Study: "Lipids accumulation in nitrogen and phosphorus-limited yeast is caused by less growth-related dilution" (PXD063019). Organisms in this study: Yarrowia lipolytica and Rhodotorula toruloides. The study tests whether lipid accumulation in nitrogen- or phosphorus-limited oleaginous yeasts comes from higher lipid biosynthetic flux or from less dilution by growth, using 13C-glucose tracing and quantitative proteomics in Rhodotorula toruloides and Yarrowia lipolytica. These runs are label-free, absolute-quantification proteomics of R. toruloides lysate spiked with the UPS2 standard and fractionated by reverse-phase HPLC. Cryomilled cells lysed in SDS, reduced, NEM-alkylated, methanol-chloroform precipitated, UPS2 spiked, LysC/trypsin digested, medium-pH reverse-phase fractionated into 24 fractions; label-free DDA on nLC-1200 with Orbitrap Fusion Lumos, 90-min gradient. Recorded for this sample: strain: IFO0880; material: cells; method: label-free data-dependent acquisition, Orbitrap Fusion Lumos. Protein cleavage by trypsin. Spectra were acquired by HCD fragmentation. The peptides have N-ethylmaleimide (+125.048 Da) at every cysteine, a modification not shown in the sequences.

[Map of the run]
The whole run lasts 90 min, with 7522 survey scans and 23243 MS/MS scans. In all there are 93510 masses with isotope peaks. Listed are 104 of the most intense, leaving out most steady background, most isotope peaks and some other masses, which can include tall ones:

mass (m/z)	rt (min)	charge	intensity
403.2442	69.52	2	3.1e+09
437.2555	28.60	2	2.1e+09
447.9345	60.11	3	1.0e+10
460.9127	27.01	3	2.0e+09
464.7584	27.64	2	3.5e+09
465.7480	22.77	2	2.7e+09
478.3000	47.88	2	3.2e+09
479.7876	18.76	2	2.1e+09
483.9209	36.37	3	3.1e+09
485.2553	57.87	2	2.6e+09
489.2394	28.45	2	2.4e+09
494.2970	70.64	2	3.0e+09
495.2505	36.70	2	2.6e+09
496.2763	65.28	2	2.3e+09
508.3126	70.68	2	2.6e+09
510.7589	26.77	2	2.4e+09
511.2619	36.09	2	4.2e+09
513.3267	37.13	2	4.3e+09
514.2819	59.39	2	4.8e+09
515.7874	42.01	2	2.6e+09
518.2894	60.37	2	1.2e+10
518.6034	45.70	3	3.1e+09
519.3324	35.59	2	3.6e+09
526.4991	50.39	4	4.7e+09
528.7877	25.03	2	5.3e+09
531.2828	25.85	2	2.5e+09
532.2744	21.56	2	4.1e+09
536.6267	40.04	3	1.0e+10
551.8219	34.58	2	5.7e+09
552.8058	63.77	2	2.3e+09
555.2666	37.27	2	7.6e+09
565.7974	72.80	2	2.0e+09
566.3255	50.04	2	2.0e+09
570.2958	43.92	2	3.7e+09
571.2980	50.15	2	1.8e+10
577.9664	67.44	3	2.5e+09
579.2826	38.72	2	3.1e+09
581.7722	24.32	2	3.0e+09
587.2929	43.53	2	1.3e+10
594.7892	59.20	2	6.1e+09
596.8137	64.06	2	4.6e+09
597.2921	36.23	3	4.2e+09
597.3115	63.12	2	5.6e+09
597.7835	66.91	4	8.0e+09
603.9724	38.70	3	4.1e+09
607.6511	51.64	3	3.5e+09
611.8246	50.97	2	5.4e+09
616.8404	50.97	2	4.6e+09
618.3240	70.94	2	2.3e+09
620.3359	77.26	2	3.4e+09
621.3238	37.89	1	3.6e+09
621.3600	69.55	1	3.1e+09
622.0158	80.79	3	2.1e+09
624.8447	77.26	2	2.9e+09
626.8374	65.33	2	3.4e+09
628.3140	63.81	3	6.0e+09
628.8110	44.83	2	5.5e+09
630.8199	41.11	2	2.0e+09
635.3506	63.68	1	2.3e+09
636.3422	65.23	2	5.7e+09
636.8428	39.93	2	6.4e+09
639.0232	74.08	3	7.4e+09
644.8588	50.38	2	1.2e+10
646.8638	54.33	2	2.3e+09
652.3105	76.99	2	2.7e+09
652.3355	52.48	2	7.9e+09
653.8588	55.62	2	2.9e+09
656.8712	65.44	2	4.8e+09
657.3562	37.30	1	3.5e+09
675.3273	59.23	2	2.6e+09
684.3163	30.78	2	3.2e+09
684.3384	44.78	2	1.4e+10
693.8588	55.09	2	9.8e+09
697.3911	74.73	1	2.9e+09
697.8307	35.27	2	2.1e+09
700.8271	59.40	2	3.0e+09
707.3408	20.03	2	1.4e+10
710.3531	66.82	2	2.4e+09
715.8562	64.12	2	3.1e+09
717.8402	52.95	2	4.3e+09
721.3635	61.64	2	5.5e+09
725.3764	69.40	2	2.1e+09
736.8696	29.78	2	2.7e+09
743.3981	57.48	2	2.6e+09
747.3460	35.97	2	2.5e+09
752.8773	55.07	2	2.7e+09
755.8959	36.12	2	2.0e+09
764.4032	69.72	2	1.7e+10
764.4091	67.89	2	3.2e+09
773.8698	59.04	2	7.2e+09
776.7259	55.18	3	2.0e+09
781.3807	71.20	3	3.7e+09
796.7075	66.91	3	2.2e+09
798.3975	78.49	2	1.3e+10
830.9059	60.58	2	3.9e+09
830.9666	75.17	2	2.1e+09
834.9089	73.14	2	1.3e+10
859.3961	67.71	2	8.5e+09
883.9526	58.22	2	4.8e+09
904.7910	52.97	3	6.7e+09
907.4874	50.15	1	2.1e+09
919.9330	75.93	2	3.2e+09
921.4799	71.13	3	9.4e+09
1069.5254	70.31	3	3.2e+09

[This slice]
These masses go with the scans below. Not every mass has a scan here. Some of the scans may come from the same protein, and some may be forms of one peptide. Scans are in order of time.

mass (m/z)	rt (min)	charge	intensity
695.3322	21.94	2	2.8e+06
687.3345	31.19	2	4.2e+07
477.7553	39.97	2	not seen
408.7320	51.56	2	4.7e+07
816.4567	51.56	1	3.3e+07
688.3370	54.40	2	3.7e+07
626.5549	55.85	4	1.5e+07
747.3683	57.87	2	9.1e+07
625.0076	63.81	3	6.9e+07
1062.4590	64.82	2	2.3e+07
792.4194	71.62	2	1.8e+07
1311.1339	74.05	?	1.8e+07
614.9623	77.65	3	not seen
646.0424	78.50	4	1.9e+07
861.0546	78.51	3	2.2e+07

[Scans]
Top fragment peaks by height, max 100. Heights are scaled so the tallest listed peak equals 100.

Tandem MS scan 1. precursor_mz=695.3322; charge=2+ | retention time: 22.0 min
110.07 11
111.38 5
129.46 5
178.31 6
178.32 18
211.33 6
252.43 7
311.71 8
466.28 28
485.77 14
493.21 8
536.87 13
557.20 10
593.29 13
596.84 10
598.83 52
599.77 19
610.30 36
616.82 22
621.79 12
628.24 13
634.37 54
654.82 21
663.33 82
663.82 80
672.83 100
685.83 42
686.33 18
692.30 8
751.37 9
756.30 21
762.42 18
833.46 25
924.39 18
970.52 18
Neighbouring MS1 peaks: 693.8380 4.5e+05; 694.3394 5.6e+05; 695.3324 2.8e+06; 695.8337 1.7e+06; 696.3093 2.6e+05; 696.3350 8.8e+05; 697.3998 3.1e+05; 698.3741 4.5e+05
Marked peaks: 466.28 y4+; 634.37 y6+ +PA; 762.42 y7+ +Q; 833.46 y8+ +A; 970.52 y9+ +H; 485.77 y9++; 557.20 b4+; 628.24 b5+ +A; 756.30 b6+ +Q; 924.39 b8+ +PA; 692.30 b6-CH4SO+; 599.77 b11-NH3++; 663.33 prec-CH4SO++; 686.33 prec-H2O++; 110.07 imm(H)
Putative IDs: {"[Acetyl]-M[Oxidation]ETHAQPAPPPR": "very likely, 90%"}
Protein: FY-rich domain containing protein (Rt10032_c05g2489, A0A511KDU3)

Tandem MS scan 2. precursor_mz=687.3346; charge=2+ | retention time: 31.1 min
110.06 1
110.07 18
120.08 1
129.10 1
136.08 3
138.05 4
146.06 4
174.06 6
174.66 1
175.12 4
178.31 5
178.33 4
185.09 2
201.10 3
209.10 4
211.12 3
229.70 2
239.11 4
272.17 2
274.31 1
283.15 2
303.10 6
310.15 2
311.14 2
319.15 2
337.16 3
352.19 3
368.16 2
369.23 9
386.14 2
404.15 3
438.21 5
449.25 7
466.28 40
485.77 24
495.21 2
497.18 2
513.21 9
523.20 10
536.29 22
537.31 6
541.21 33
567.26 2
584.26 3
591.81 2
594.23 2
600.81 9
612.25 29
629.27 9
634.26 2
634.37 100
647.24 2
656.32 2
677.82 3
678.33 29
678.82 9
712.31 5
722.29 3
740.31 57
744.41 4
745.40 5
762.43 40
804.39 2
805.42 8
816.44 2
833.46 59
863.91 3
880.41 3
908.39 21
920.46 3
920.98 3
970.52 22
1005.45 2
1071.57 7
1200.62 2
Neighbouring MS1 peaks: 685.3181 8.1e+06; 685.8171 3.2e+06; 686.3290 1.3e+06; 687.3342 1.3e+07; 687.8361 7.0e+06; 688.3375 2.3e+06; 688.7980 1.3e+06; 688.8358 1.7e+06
Compared with scan 1, the neutral mass is about 16.00 Da lighter. Shared peaks include that scan's y4+, y6+, y7+, y8+, y9+ and y9++. Moved by the same mass: scan 1's b4+ to 541.21, b5+ to 612.25, b6+ to 740.31, b8+ to 908.39.
Marked peaks: 175.12 y1+ +R; 272.17 y2+ +P; 369.23 y3+ +P; 466.28 y4+ +P; 537.31 y5+ +A; 634.37 y6+ +P; 762.43 y7+ +Q; 833.46 y8+ +A; 970.52 y9+ +H; 485.77 y9++; 1071.57 y10+ +T; 536.29 y10++; 1200.62 y11+ +E; 600.81 y11++; 174.06 b1+ +[Acetyl]-M; 303.10 b2+ +E; 404.15 b3+ +T; 541.21 b4+ +H; 612.25 b5+ +A; 740.31 b6+ +Q; 908.39 b8+ +PA; 1005.45 b9+ +P; 352.19 y3-NH3+; 449.25 y4-NH3+; 745.40 y7-NH3+; 816.44 y8-NH3+; 591.81 y11-H2O++; 386.14 b3-H2O+; 523.20 b4-H2O+; 594.23 b5-H2O+; 722.29 b6-H2O+; 146.06 a1+; 513.21 a4+; 712.31 a6+; 678.33 prec-H2O++; 678.82 prec-NH3++; 209.10 internal-HA; 211.12 internal-TH-CO; 239.11 internal-TH; 310.15 internal-THA; 337.16 internal-HAQ; 368.16 internal-ETH; 438.21 internal-THAQ; 110.07 imm(H)
Putative IDs: {"[Acetyl]-METHAQPAPPPR": "near certain, 99%"}
Protein: FY-rich domain containing protein (Rt10032_c05g2489, A0A511KDU3)

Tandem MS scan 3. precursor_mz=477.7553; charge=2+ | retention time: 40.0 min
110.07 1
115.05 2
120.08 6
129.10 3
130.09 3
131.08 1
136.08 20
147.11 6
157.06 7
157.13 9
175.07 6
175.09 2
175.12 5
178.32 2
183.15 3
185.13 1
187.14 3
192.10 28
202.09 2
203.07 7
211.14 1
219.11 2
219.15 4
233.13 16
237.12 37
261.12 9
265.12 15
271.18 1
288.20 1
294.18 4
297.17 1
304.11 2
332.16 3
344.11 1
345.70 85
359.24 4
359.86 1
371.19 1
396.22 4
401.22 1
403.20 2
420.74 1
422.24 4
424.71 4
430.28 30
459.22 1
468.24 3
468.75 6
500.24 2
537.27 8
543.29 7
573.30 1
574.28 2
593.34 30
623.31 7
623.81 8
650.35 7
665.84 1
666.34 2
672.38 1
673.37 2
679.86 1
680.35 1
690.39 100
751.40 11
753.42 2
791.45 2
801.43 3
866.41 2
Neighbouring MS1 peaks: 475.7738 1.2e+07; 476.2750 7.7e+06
Marked peaks: 175.12 y1+ +R; 288.20 y2+ +L; 359.24 y3+ +A; 430.28 y4+ +A; 593.34 y5+ +Y; 297.17 y5++; 690.39 y6+ +P; 345.70 y6++; 791.45 y7+ +T; 396.22 y7++; 265.12 b2+ +YT; 271.18 y2-NH3+; 673.37 y6-NH3+; 237.12 a2+; 468.75 prec-H2O++; 157.13 internal-AL-CO; 185.13 internal-AL; 233.13 internal-PY-CO; 261.12 internal-PY; 332.16 internal-PYA; 403.20 internal-PYAA; 136.08 imm(Y)
Putative IDs: {"YTPYAALR": "near certain, 99%"}
Protein: Phosphatidylserine decarboxylase proenzyme 2 (PSD2, A0A2S9ZWU2)
Likely also present: SDTLDGAFK/2 at m/z 477.23, with 147.11 y1+; 203.07 b2+; 294.18 y2+; 304.11 b3+; 422.24 y4+; 537.27 y5+; 650.35 y6+; 751.40 y7+

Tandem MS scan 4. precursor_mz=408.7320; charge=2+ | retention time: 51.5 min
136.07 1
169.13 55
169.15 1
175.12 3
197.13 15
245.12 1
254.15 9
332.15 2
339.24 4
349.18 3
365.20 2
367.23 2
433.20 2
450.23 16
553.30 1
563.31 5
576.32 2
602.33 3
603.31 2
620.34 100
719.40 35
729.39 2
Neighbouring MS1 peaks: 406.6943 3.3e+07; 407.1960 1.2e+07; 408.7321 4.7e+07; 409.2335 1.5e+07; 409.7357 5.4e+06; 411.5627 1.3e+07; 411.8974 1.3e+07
Marked peaks: 175.12 y1+ +R; 349.18 y3+ +SS; 450.23 y4+ +T; 563.31 y5+ +I; 620.34 y6+ +G; 719.40 y7+ +V; 197.13 b2+ +PV; 254.15 b3+ +G; 367.23 b4+ +I; 245.12 y2-NH3+; 332.15 y3-NH3+; 433.20 y4-NH3+; 602.33 y6-H2O+; 603.31 y6-NH3+; 169.13 a2+; 339.24 a4+
Putative IDs: {"PVGITSSR": "near certain, 99%"}
Protein: BY PROTMAP: gi|472587746|gb|EMS25242.1| zinc finger, RING-type domain containing protein [Rhodosporidium toruloides NP11] gi|647398806|emb|CDR43040.1| RHTO0S07e07118g1_1 [Rhodosporidium toruloides] (FGENESH: predicted gene_7.226, A0A0K3CHL8)

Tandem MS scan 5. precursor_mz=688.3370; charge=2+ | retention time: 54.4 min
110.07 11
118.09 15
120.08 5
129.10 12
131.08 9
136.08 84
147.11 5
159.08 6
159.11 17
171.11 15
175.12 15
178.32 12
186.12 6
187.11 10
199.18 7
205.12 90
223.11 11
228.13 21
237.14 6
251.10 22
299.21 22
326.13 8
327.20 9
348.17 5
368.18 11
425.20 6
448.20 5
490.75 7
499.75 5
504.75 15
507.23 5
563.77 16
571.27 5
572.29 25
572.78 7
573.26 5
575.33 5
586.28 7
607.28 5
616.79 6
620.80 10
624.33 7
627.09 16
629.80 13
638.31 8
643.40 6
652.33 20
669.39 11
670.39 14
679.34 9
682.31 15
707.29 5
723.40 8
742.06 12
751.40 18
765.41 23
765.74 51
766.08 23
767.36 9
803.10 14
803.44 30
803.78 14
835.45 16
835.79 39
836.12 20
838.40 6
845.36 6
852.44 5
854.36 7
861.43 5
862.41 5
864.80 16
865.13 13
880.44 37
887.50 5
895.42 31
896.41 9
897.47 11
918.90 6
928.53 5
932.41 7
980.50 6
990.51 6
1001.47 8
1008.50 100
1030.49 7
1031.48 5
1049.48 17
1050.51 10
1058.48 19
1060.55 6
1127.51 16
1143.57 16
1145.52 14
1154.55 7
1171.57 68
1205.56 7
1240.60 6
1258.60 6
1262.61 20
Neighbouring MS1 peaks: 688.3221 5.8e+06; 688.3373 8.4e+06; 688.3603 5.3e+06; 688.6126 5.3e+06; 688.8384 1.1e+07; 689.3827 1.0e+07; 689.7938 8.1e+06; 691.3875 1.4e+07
Marked peaks: 118.09 y1+ +V; 205.12 y2+ +S; 368.18 y3+ +Y; 1049.48 y9+; 1205.56 y11+ +GV; 1262.61 y12+ +G; 171.11 b2+ +IG; 228.13 b3+ +G; 327.20 b4+ +V; 652.33 b7+ +GMH; 751.40 b8+ +V; 880.44 b9+ +E; 1008.50 b10+ +Q; 504.75 b10++; 1171.57 b11+ +Y; 586.28 b11++; 1258.60 b12+ +S; 629.80 b12++; 187.11 y2-H2O+; 1031.48 y9-H2O+; 862.41 b9-H2O+; 1154.55 b11-NH3+; 1240.60 b12-H2O+; 620.80 b12-H2O++; 299.21 a4+; 624.33 a7+; 723.40 a8+; 852.44 a9+; 980.50 a10+; 1143.57 a11+; 679.34 prec-H2O++; 223.11 internal-YS-CO; 237.14 internal-HV; 251.10 internal-YS; 326.13 internal-GMH; 425.20 internal-VGMH; 110.07 imm(H); 136.08 imm(Y)
Putative IDs: {"IGGVGMHVEQYSV": "near certain, 99%"}
Protein: Putative ferric reductase transmembrane component (FGENESH: predicted gene_6.304, A0A0K3CJY6)

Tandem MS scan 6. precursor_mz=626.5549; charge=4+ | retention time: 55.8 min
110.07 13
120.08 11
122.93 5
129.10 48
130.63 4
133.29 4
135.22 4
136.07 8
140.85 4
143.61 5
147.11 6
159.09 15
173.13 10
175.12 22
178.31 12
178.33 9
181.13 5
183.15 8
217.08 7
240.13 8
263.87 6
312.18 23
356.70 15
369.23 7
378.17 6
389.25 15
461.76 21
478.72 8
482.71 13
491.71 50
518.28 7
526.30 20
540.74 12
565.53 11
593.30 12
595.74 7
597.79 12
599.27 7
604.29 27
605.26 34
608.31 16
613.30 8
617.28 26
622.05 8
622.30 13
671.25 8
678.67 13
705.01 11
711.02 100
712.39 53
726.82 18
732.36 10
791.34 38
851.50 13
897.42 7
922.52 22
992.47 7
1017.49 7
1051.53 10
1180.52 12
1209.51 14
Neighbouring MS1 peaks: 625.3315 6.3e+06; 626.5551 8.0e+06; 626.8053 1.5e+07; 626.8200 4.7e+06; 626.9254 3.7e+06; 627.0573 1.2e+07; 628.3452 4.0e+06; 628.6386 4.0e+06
Marked peaks: 175.12 y1+ +R; 389.25 y3+ +TL; 526.30 y4+ +H; 712.39 y5+ +W; 356.70 y5++; 922.52 y7+ +PI; 461.76 y7++; 1017.49 y17++; 678.67 y17+++; 711.02 y18+++ +P; 565.53 y19++++ +K; 726.82 b13++; 791.34 b14++ +E; 217.08 a2+; 622.05 prec-H2O++++; 622.30 prec-NH3++++; 110.07 imm(H); 120.08 imm(F); 159.09 imm(W)
Putative IDs: {"DEKPPVGFHDSENEPIWHTLR": "very likely, 90%"}
Protein: Phosphatidylserine decarboxylase proenzyme 2 (PSD2, A0A2S9ZWU2)

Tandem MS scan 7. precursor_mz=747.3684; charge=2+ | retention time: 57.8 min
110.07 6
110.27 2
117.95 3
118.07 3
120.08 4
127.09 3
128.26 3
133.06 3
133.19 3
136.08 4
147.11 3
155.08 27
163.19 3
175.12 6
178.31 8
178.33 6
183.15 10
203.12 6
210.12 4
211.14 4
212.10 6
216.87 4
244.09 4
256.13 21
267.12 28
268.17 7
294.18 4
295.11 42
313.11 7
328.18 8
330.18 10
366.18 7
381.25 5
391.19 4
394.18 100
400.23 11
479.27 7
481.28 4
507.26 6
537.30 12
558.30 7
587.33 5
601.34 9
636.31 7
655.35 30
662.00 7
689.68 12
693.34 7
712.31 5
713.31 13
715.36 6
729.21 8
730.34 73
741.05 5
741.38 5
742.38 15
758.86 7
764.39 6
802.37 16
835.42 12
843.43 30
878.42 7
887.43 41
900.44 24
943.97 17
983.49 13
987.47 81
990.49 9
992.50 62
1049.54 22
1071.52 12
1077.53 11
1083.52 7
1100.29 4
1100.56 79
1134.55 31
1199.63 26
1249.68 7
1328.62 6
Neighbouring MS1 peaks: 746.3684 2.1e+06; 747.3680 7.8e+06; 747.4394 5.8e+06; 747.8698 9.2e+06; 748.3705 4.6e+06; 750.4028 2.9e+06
Marked peaks: 147.11 y1+ +K; 730.34 y6+; 843.43 y7+ +L; 900.44 y8+ +G; 987.47 y9+ +S; 1100.56 y10+ +I; 1199.63 y11+ +V; 295.11 b2+ +M[Oxidation]F; 394.18 b3+ +V; 507.26 b4+ +I; 990.49 b9+; 713.31 y6-NH3+; 1083.52 y10-NH3+; 330.18 b3-CH4SO+; 267.12 a2+; 366.18 a3+; 479.27 a4+; 183.15 internal-LP-CO; 211.14 internal-LP; 244.09 internal-EN; 268.17 internal-GLP; 120.08 imm(F)
Putative IDs: {"M[Oxidation]FVISGLPENNEK": "near certain, 99%"}
Protein: BY PROTMAP: gi|647401354|emb|CDR47528.1| RHTO0S14e04896g1_1 [Rhodosporidium toruloides] (FGENESH: predicted gene_2.699, A0A0K3C7H8)

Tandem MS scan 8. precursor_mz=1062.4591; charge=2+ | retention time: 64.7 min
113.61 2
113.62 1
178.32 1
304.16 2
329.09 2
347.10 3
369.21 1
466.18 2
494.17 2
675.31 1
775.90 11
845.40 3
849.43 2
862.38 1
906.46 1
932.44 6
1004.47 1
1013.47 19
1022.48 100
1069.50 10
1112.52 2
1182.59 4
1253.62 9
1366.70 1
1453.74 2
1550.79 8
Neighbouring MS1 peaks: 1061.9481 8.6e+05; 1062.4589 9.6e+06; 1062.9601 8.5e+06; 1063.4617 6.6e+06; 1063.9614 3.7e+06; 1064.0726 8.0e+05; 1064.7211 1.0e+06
Marked peaks: nothing assigned
Putative IDs: none found

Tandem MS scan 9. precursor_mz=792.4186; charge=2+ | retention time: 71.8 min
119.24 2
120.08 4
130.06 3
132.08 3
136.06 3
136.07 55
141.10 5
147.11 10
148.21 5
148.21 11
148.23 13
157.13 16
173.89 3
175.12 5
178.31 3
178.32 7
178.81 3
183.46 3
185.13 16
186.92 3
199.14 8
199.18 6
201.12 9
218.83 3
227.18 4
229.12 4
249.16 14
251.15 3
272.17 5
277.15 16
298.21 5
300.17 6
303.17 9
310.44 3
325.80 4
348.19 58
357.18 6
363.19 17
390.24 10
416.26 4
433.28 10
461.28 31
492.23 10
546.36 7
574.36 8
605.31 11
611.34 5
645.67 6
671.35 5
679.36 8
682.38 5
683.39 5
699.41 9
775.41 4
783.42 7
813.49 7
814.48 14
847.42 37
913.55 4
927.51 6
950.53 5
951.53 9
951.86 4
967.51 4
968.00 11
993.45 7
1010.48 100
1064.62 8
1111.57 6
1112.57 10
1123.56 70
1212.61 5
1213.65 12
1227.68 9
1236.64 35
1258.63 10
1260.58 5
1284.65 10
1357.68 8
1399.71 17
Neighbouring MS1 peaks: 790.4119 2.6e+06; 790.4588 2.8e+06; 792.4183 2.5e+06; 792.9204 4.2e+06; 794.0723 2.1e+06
Marked peaks: 147.11 y1+ +K; 363.19 y3+ +SE; 492.23 y4+ +E; 605.31 y5+ +L; 847.42 y7+ +NQ; 1010.48 y8+ +Y; 1123.56 y9+ +L; 1236.64 y10+ +L; 1399.71 y11+ +Y; 185.13 b2+ +AL; 348.19 b3+ +Y; 461.28 b4+ +L; 574.36 b5+ +L; 993.45 y8-NH3+; 157.13 a2+; 433.28 a4+; 546.36 a5+; 783.42 prec-H2O++; 199.18 internal-LL-CO; 227.18 internal-LL; 249.16 internal-LY-CO; 277.15 internal-LY; 390.24 internal-LYL; 136.07 imm(Y)
Putative IDs: {"ALYLLYNQLESEK": "near certain, 99%"}
Protein: BY PROTMAP: gi|647401354|emb|CDR47528.1| RHTO0S14e04896g1_1 [Rhodosporidium toruloides] (FGENESH: predicted gene_2.699, A0A0K3C7H8)

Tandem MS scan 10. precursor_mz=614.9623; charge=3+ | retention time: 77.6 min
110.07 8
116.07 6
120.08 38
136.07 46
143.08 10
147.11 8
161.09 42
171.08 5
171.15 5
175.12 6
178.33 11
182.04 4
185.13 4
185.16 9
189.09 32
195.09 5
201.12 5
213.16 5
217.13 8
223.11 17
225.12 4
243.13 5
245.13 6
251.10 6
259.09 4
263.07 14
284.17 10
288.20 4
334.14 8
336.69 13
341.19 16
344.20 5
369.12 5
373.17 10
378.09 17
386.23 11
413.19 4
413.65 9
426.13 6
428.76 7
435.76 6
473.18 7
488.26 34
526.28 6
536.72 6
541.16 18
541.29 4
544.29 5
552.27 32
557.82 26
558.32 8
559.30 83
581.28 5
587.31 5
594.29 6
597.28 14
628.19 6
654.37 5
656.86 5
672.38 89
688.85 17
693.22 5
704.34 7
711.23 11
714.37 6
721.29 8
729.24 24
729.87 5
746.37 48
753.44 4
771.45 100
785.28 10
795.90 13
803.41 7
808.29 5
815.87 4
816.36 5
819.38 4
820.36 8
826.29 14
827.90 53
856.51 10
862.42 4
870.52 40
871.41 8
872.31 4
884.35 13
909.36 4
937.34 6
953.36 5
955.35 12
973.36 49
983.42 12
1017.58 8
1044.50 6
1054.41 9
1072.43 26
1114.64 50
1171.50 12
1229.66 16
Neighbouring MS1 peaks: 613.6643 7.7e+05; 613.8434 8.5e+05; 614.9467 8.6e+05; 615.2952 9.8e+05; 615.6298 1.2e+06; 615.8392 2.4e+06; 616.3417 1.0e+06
Marked peaks: 147.11 y1+ +K; 284.17 y2+ +H; 341.19 y3+ +G; 488.26 y4+ +F; 559.30 y5+ +A; 672.38 y6+ +I; 336.69 y6++; 771.45 y7+ +V; 386.23 y7++; 870.52 y8+ +V; 435.76 y8++; 1017.58 y9+ +F; 1114.64 y10+ +P; 557.82 y10++; 1229.66 y11+ +D; 688.85 y12++ +M[Oxidation]; 746.37 y13++ +D; 827.90 y14++ +Y; 552.27 y14+++; 871.41 y15++ +S; 581.28 y15+++; 189.09 b2+ +TS; 729.24 b6+; 826.29 b7+ +P; 973.36 b8+ +F; 1072.43 b9+ +V; 1171.50 b10+ +V; 656.86 y12-CH4SO++; 714.37 y13-CH4SO++; 795.90 y14-CH4SO++; 819.38 y14-NH3++; 171.08 b2-H2O+; 334.14 b3-H2O+; 711.23 b6-H2O+; 808.29 b7-H2O+; 909.36 b8-CH4SO+; 955.35 b8-H2O+; 1054.41 b9-H2O+; 161.09 a2+; 185.13 internal-IA; 185.16 internal-VI-CO; 195.09 internal-GH; 213.16 internal-VI; 217.13 internal-PF-CO; 223.11 internal-SY-CO; 245.13 internal-PF; 251.10 internal-SY; 263.07 internal-DM[Oxidation]; 344.20 internal-PFV; 378.09 internal-DM[Oxidation]D; 413.19 internal-AFGH; 426.13 internal-YDM[Oxidation]; 541.16 internal-YDM[Oxidation]D; 110.07 imm(H); 120.08 imm(F); 136.07 imm(Y)
Putative IDs: {"TSYDM[Oxidation]DPFVVIAFGHK": "near certain, 99%"}
Protein: Phosphatidylserine decarboxylase proenzyme 2 (PSD2, A0A2S9ZWU2)

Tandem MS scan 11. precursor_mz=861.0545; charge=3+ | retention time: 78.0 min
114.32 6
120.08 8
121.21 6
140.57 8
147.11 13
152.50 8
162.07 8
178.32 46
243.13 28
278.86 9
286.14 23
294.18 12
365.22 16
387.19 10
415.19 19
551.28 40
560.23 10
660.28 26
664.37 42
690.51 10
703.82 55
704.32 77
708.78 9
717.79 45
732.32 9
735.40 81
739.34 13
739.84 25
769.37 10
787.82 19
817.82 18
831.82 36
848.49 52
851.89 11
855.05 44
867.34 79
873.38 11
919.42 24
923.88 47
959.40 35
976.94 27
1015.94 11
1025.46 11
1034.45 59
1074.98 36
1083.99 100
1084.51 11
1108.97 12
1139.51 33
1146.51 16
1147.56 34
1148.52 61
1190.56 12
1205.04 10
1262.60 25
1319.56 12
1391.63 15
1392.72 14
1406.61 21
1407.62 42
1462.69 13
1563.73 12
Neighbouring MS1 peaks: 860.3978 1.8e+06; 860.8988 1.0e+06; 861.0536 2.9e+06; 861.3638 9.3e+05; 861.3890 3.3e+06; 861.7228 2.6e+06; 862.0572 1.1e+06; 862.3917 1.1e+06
Marked peaks: 147.11 y1+ +K; 294.18 y2+ +F; 365.22 y3+ +A; 551.28 y5+ +GE; 664.37 y6+ +L; 735.40 y7+ +A; 848.49 y8+ +L; 1147.56 y10+ +CA; 1262.60 y11+ +D; 1391.63 y12+ +E; 1462.69 y13+ +A; 1563.73 y14+ +T; 919.42 y16++ +HH; 976.94 y17++ +D; 1034.45 y18++ +D; 1083.99 y19++ +V; 1148.52 y20++ +E; 1205.04 y21++ +L; 286.14 b3+ +GDL; 415.19 b4+ +E; 560.23 b10++; 1319.56 b12+ +AE; 660.28 b12++; 717.79 b13++ +D; 831.82 b14++ +C; 867.34 b15++ +A; 923.88 b16++ +L; 959.40 b17++ +A; 1015.94 b18++ +L; 1108.97 b20++ +GE; 1025.46 y18-H2O++; 1074.98 y19-H2O++; 1139.51 y20-H2O++; 708.78 b13-H2O++; 387.19 a4+; 855.05 prec-H2O+++; 243.13 internal-LE; 120.08 imm(F)
Putative IDs: {"GDLEVDDHHTAEDCALALGEAFK": "near certain, 99%"}
Protein: Imidazoleglycerol-phosphate dehydratase (FGENESH: predicted gene_1.299, A0A0K3C6F9)

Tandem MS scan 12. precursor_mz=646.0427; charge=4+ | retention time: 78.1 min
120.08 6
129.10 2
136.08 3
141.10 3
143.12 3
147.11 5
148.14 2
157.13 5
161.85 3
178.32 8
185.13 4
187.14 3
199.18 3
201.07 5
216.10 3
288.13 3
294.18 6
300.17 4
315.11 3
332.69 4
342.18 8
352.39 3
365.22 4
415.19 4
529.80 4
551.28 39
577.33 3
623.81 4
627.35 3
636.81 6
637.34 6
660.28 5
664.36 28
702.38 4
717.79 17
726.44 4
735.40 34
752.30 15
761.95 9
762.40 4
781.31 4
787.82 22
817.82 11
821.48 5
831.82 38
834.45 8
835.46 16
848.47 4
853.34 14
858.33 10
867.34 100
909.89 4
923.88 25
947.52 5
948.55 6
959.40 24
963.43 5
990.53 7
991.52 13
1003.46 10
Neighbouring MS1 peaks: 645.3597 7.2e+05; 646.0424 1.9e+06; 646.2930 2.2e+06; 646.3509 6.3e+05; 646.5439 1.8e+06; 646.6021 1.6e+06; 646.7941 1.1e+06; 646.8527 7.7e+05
The same neutral mass as scan 11, at another charge and at about the same time. Recurring here: that scan's b16++, b17++, y1+, y2+, y3+, y5+, y6+ and y7+.
Marked peaks: 147.11 y1+ +K; 294.18 y2+ +F; 365.22 y3+ +A; 551.28 y5+ +GE; 664.36 y6+ +L; 332.69 y6++; 735.40 y7+ +A; 660.28 b12++; 717.79 b13++ +D; 831.82 b14++ +C; 867.34 b15++ +A; 923.88 b16++ +L; 959.40 b17++ +A; 129.10 y1-H2O+; 858.33 b15-H2O++; 157.13 internal-AL-CO; 185.13 internal-AL; 120.08 imm(F)
Putative IDs: {"GDLEVDDHHTAEDCALALGEAFK": "very likely, 90%"}
Protein: Imidazoleglycerol-phosphate dehydratase (FGENESH: predicted gene_1.299, A0A0K3C6F9)

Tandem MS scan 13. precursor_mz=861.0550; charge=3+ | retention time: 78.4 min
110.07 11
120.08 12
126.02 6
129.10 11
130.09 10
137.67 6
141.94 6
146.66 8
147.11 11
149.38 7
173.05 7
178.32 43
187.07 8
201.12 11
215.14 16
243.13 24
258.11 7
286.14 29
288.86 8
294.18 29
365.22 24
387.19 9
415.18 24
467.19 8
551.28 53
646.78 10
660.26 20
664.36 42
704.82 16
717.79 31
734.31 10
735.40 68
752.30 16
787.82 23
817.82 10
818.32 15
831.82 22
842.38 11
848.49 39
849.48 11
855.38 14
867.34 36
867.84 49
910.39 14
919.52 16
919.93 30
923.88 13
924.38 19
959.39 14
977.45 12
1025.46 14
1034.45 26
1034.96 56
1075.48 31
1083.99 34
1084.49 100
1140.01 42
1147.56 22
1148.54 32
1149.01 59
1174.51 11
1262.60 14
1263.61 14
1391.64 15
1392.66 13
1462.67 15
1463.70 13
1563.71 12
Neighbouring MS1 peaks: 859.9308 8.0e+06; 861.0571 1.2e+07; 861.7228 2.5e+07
Same neutral mass as scan 12, at another charge and at about the same time. The peaks in common include that scan's b16++, b17++, y1+, y2+, y3+, y5+, y6+ and y7+.
Marked peaks: 147.11 y1+ +K; 294.18 y2+ +F; 365.22 y3+ +A; 551.28 y5+ +GE; 664.36 y6+ +L; 735.40 y7+ +A; 848.49 y8+ +L; 919.52 y9+ +A; 1147.56 y10+ +C; 1262.60 y11+ +D; 1391.64 y12+ +E; 1462.67 y13+ +A; 1563.71 y14+ +T; 1034.45 y18++; 1083.99 y19++ +V; 173.05 b2+ +GD; 286.14 b3+ +L; 415.18 b4+ +E; 717.79 b13++; 831.82 b14++ +C; 867.34 b15++ +A; 923.88 b16++ +L; 959.39 b17++ +A; 129.10 y1-H2O+; 130.09 y1-NH3+; 842.38 y15-NH3++; 1025.46 y18-H2O++; 1075.48 y19-NH3++; 1140.01 y20-NH3++; 387.19 a4+; 855.38 prec-NH3+++; 187.07 internal-GE; 215.14 internal-LE-CO; 243.13 internal-LE; 258.11 internal-GEA; 110.07 imm(H); 120.08 imm(F); 867.84 b15++ isotope; 924.38 b16++ isotope; 1263.61 y11+ isotope
Putative IDs: {"GDLEVDDHHTAEDCALALGEAFK": "near certain, 99%"}
Protein: Imidazoleglycerol-phosphate dehydratase (FGENESH: predicted gene_1.299, A0A0K3C6F9)

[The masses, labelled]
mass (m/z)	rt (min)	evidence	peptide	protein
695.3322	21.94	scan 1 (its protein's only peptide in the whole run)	[Acetyl]-M[Oxidation]ETHAQPAPPPR	FY-rich domain containing protein (A0A511KDU3) (rests on one peptide)
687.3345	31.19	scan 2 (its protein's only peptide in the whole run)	[Acetyl]-METHAQPAPPPR	FY-rich domain containing protein (A0A511KDU3) (rests on one peptide)
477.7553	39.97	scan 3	YTPYAALR	PSD2
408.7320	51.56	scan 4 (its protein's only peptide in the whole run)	PVGITSSR	BY PROTMAP: gi|472587746|gb|EMS25242.1| zinc finger, RING-type domain containing protein [Rhodosporidium toruloides NP11] gi|647398806|emb|CDR43040.1| RHTO0S07e07118g1_1 [Rhodosporidium toruloides] (A0A0K3CHL8) (rests on one peptide)
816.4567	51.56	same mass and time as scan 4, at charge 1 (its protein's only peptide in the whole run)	PVGITSSR	BY PROTMAP: gi|472587746|gb|EMS25242.1| zinc finger, RING-type domain containing protein [Rhodosporidium toruloides NP11] gi|647398806|emb|CDR43040.1| RHTO0S07e07118g1_1 [Rhodosporidium toruloides] (A0A0K3CHL8) (rests on one peptide)
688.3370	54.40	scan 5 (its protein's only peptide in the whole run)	IGGVGMHVEQYSV	Putative ferric reductase transmembrane component (A0A0K3CJY6) (rests on one peptide)
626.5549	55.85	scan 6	DEKPPVGFHDSENEPIWHTLR	PSD2
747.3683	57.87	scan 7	M[Oxidation]FVISGLPENNEK	BY PROTMAP: gi|647401354|emb|CDR47528.1| RHTO0S14e04896g1_1 [Rhodosporidium toruloides] (A0A0K3C7H8)
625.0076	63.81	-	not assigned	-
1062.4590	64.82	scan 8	not assigned	-
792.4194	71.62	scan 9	ALYLLYNQLESEK	BY PROTMAP: gi|647401354|emb|CDR47528.1| RHTO0S14e04896g1_1 [Rhodosporidium toruloides] (A0A0K3C7H8)
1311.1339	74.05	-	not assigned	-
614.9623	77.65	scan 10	TSYDM[Oxidation]DPFVVIAFGHK	PSD2
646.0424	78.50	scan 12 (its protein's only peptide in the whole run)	GDLEVDDHHTAEDCALALGEAFK	Imidazoleglycerol-phosphate dehydratase (A0A0K3C6F9) (rests on one peptide)
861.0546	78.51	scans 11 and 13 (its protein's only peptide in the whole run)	GDLEVDDHHTAEDCALALGEAFK	Imidazoleglycerol-phosphate dehydratase (A0A0K3C6F9) (rests on one peptide)

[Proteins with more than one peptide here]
- Scans 3, 6 and 10: 3 peptides of Phosphatidylserine decarboxylase proenzyme 2 (PSD2, A0A2S9ZWU2). These scans cover residues 202-222, 568-583 and 694-701 of its 1253 residues.
- Scans 7 and 9: 2 peptides of BY PROTMAP: gi|647401354|emb|CDR47528.1| RHTO0S14e04896g1_1 [Rhodosporidium toruloides] (FGENESH: predicted gene_2.699, A0A0K3C7H8). These scans cover residues 383-408 of its 435 residues.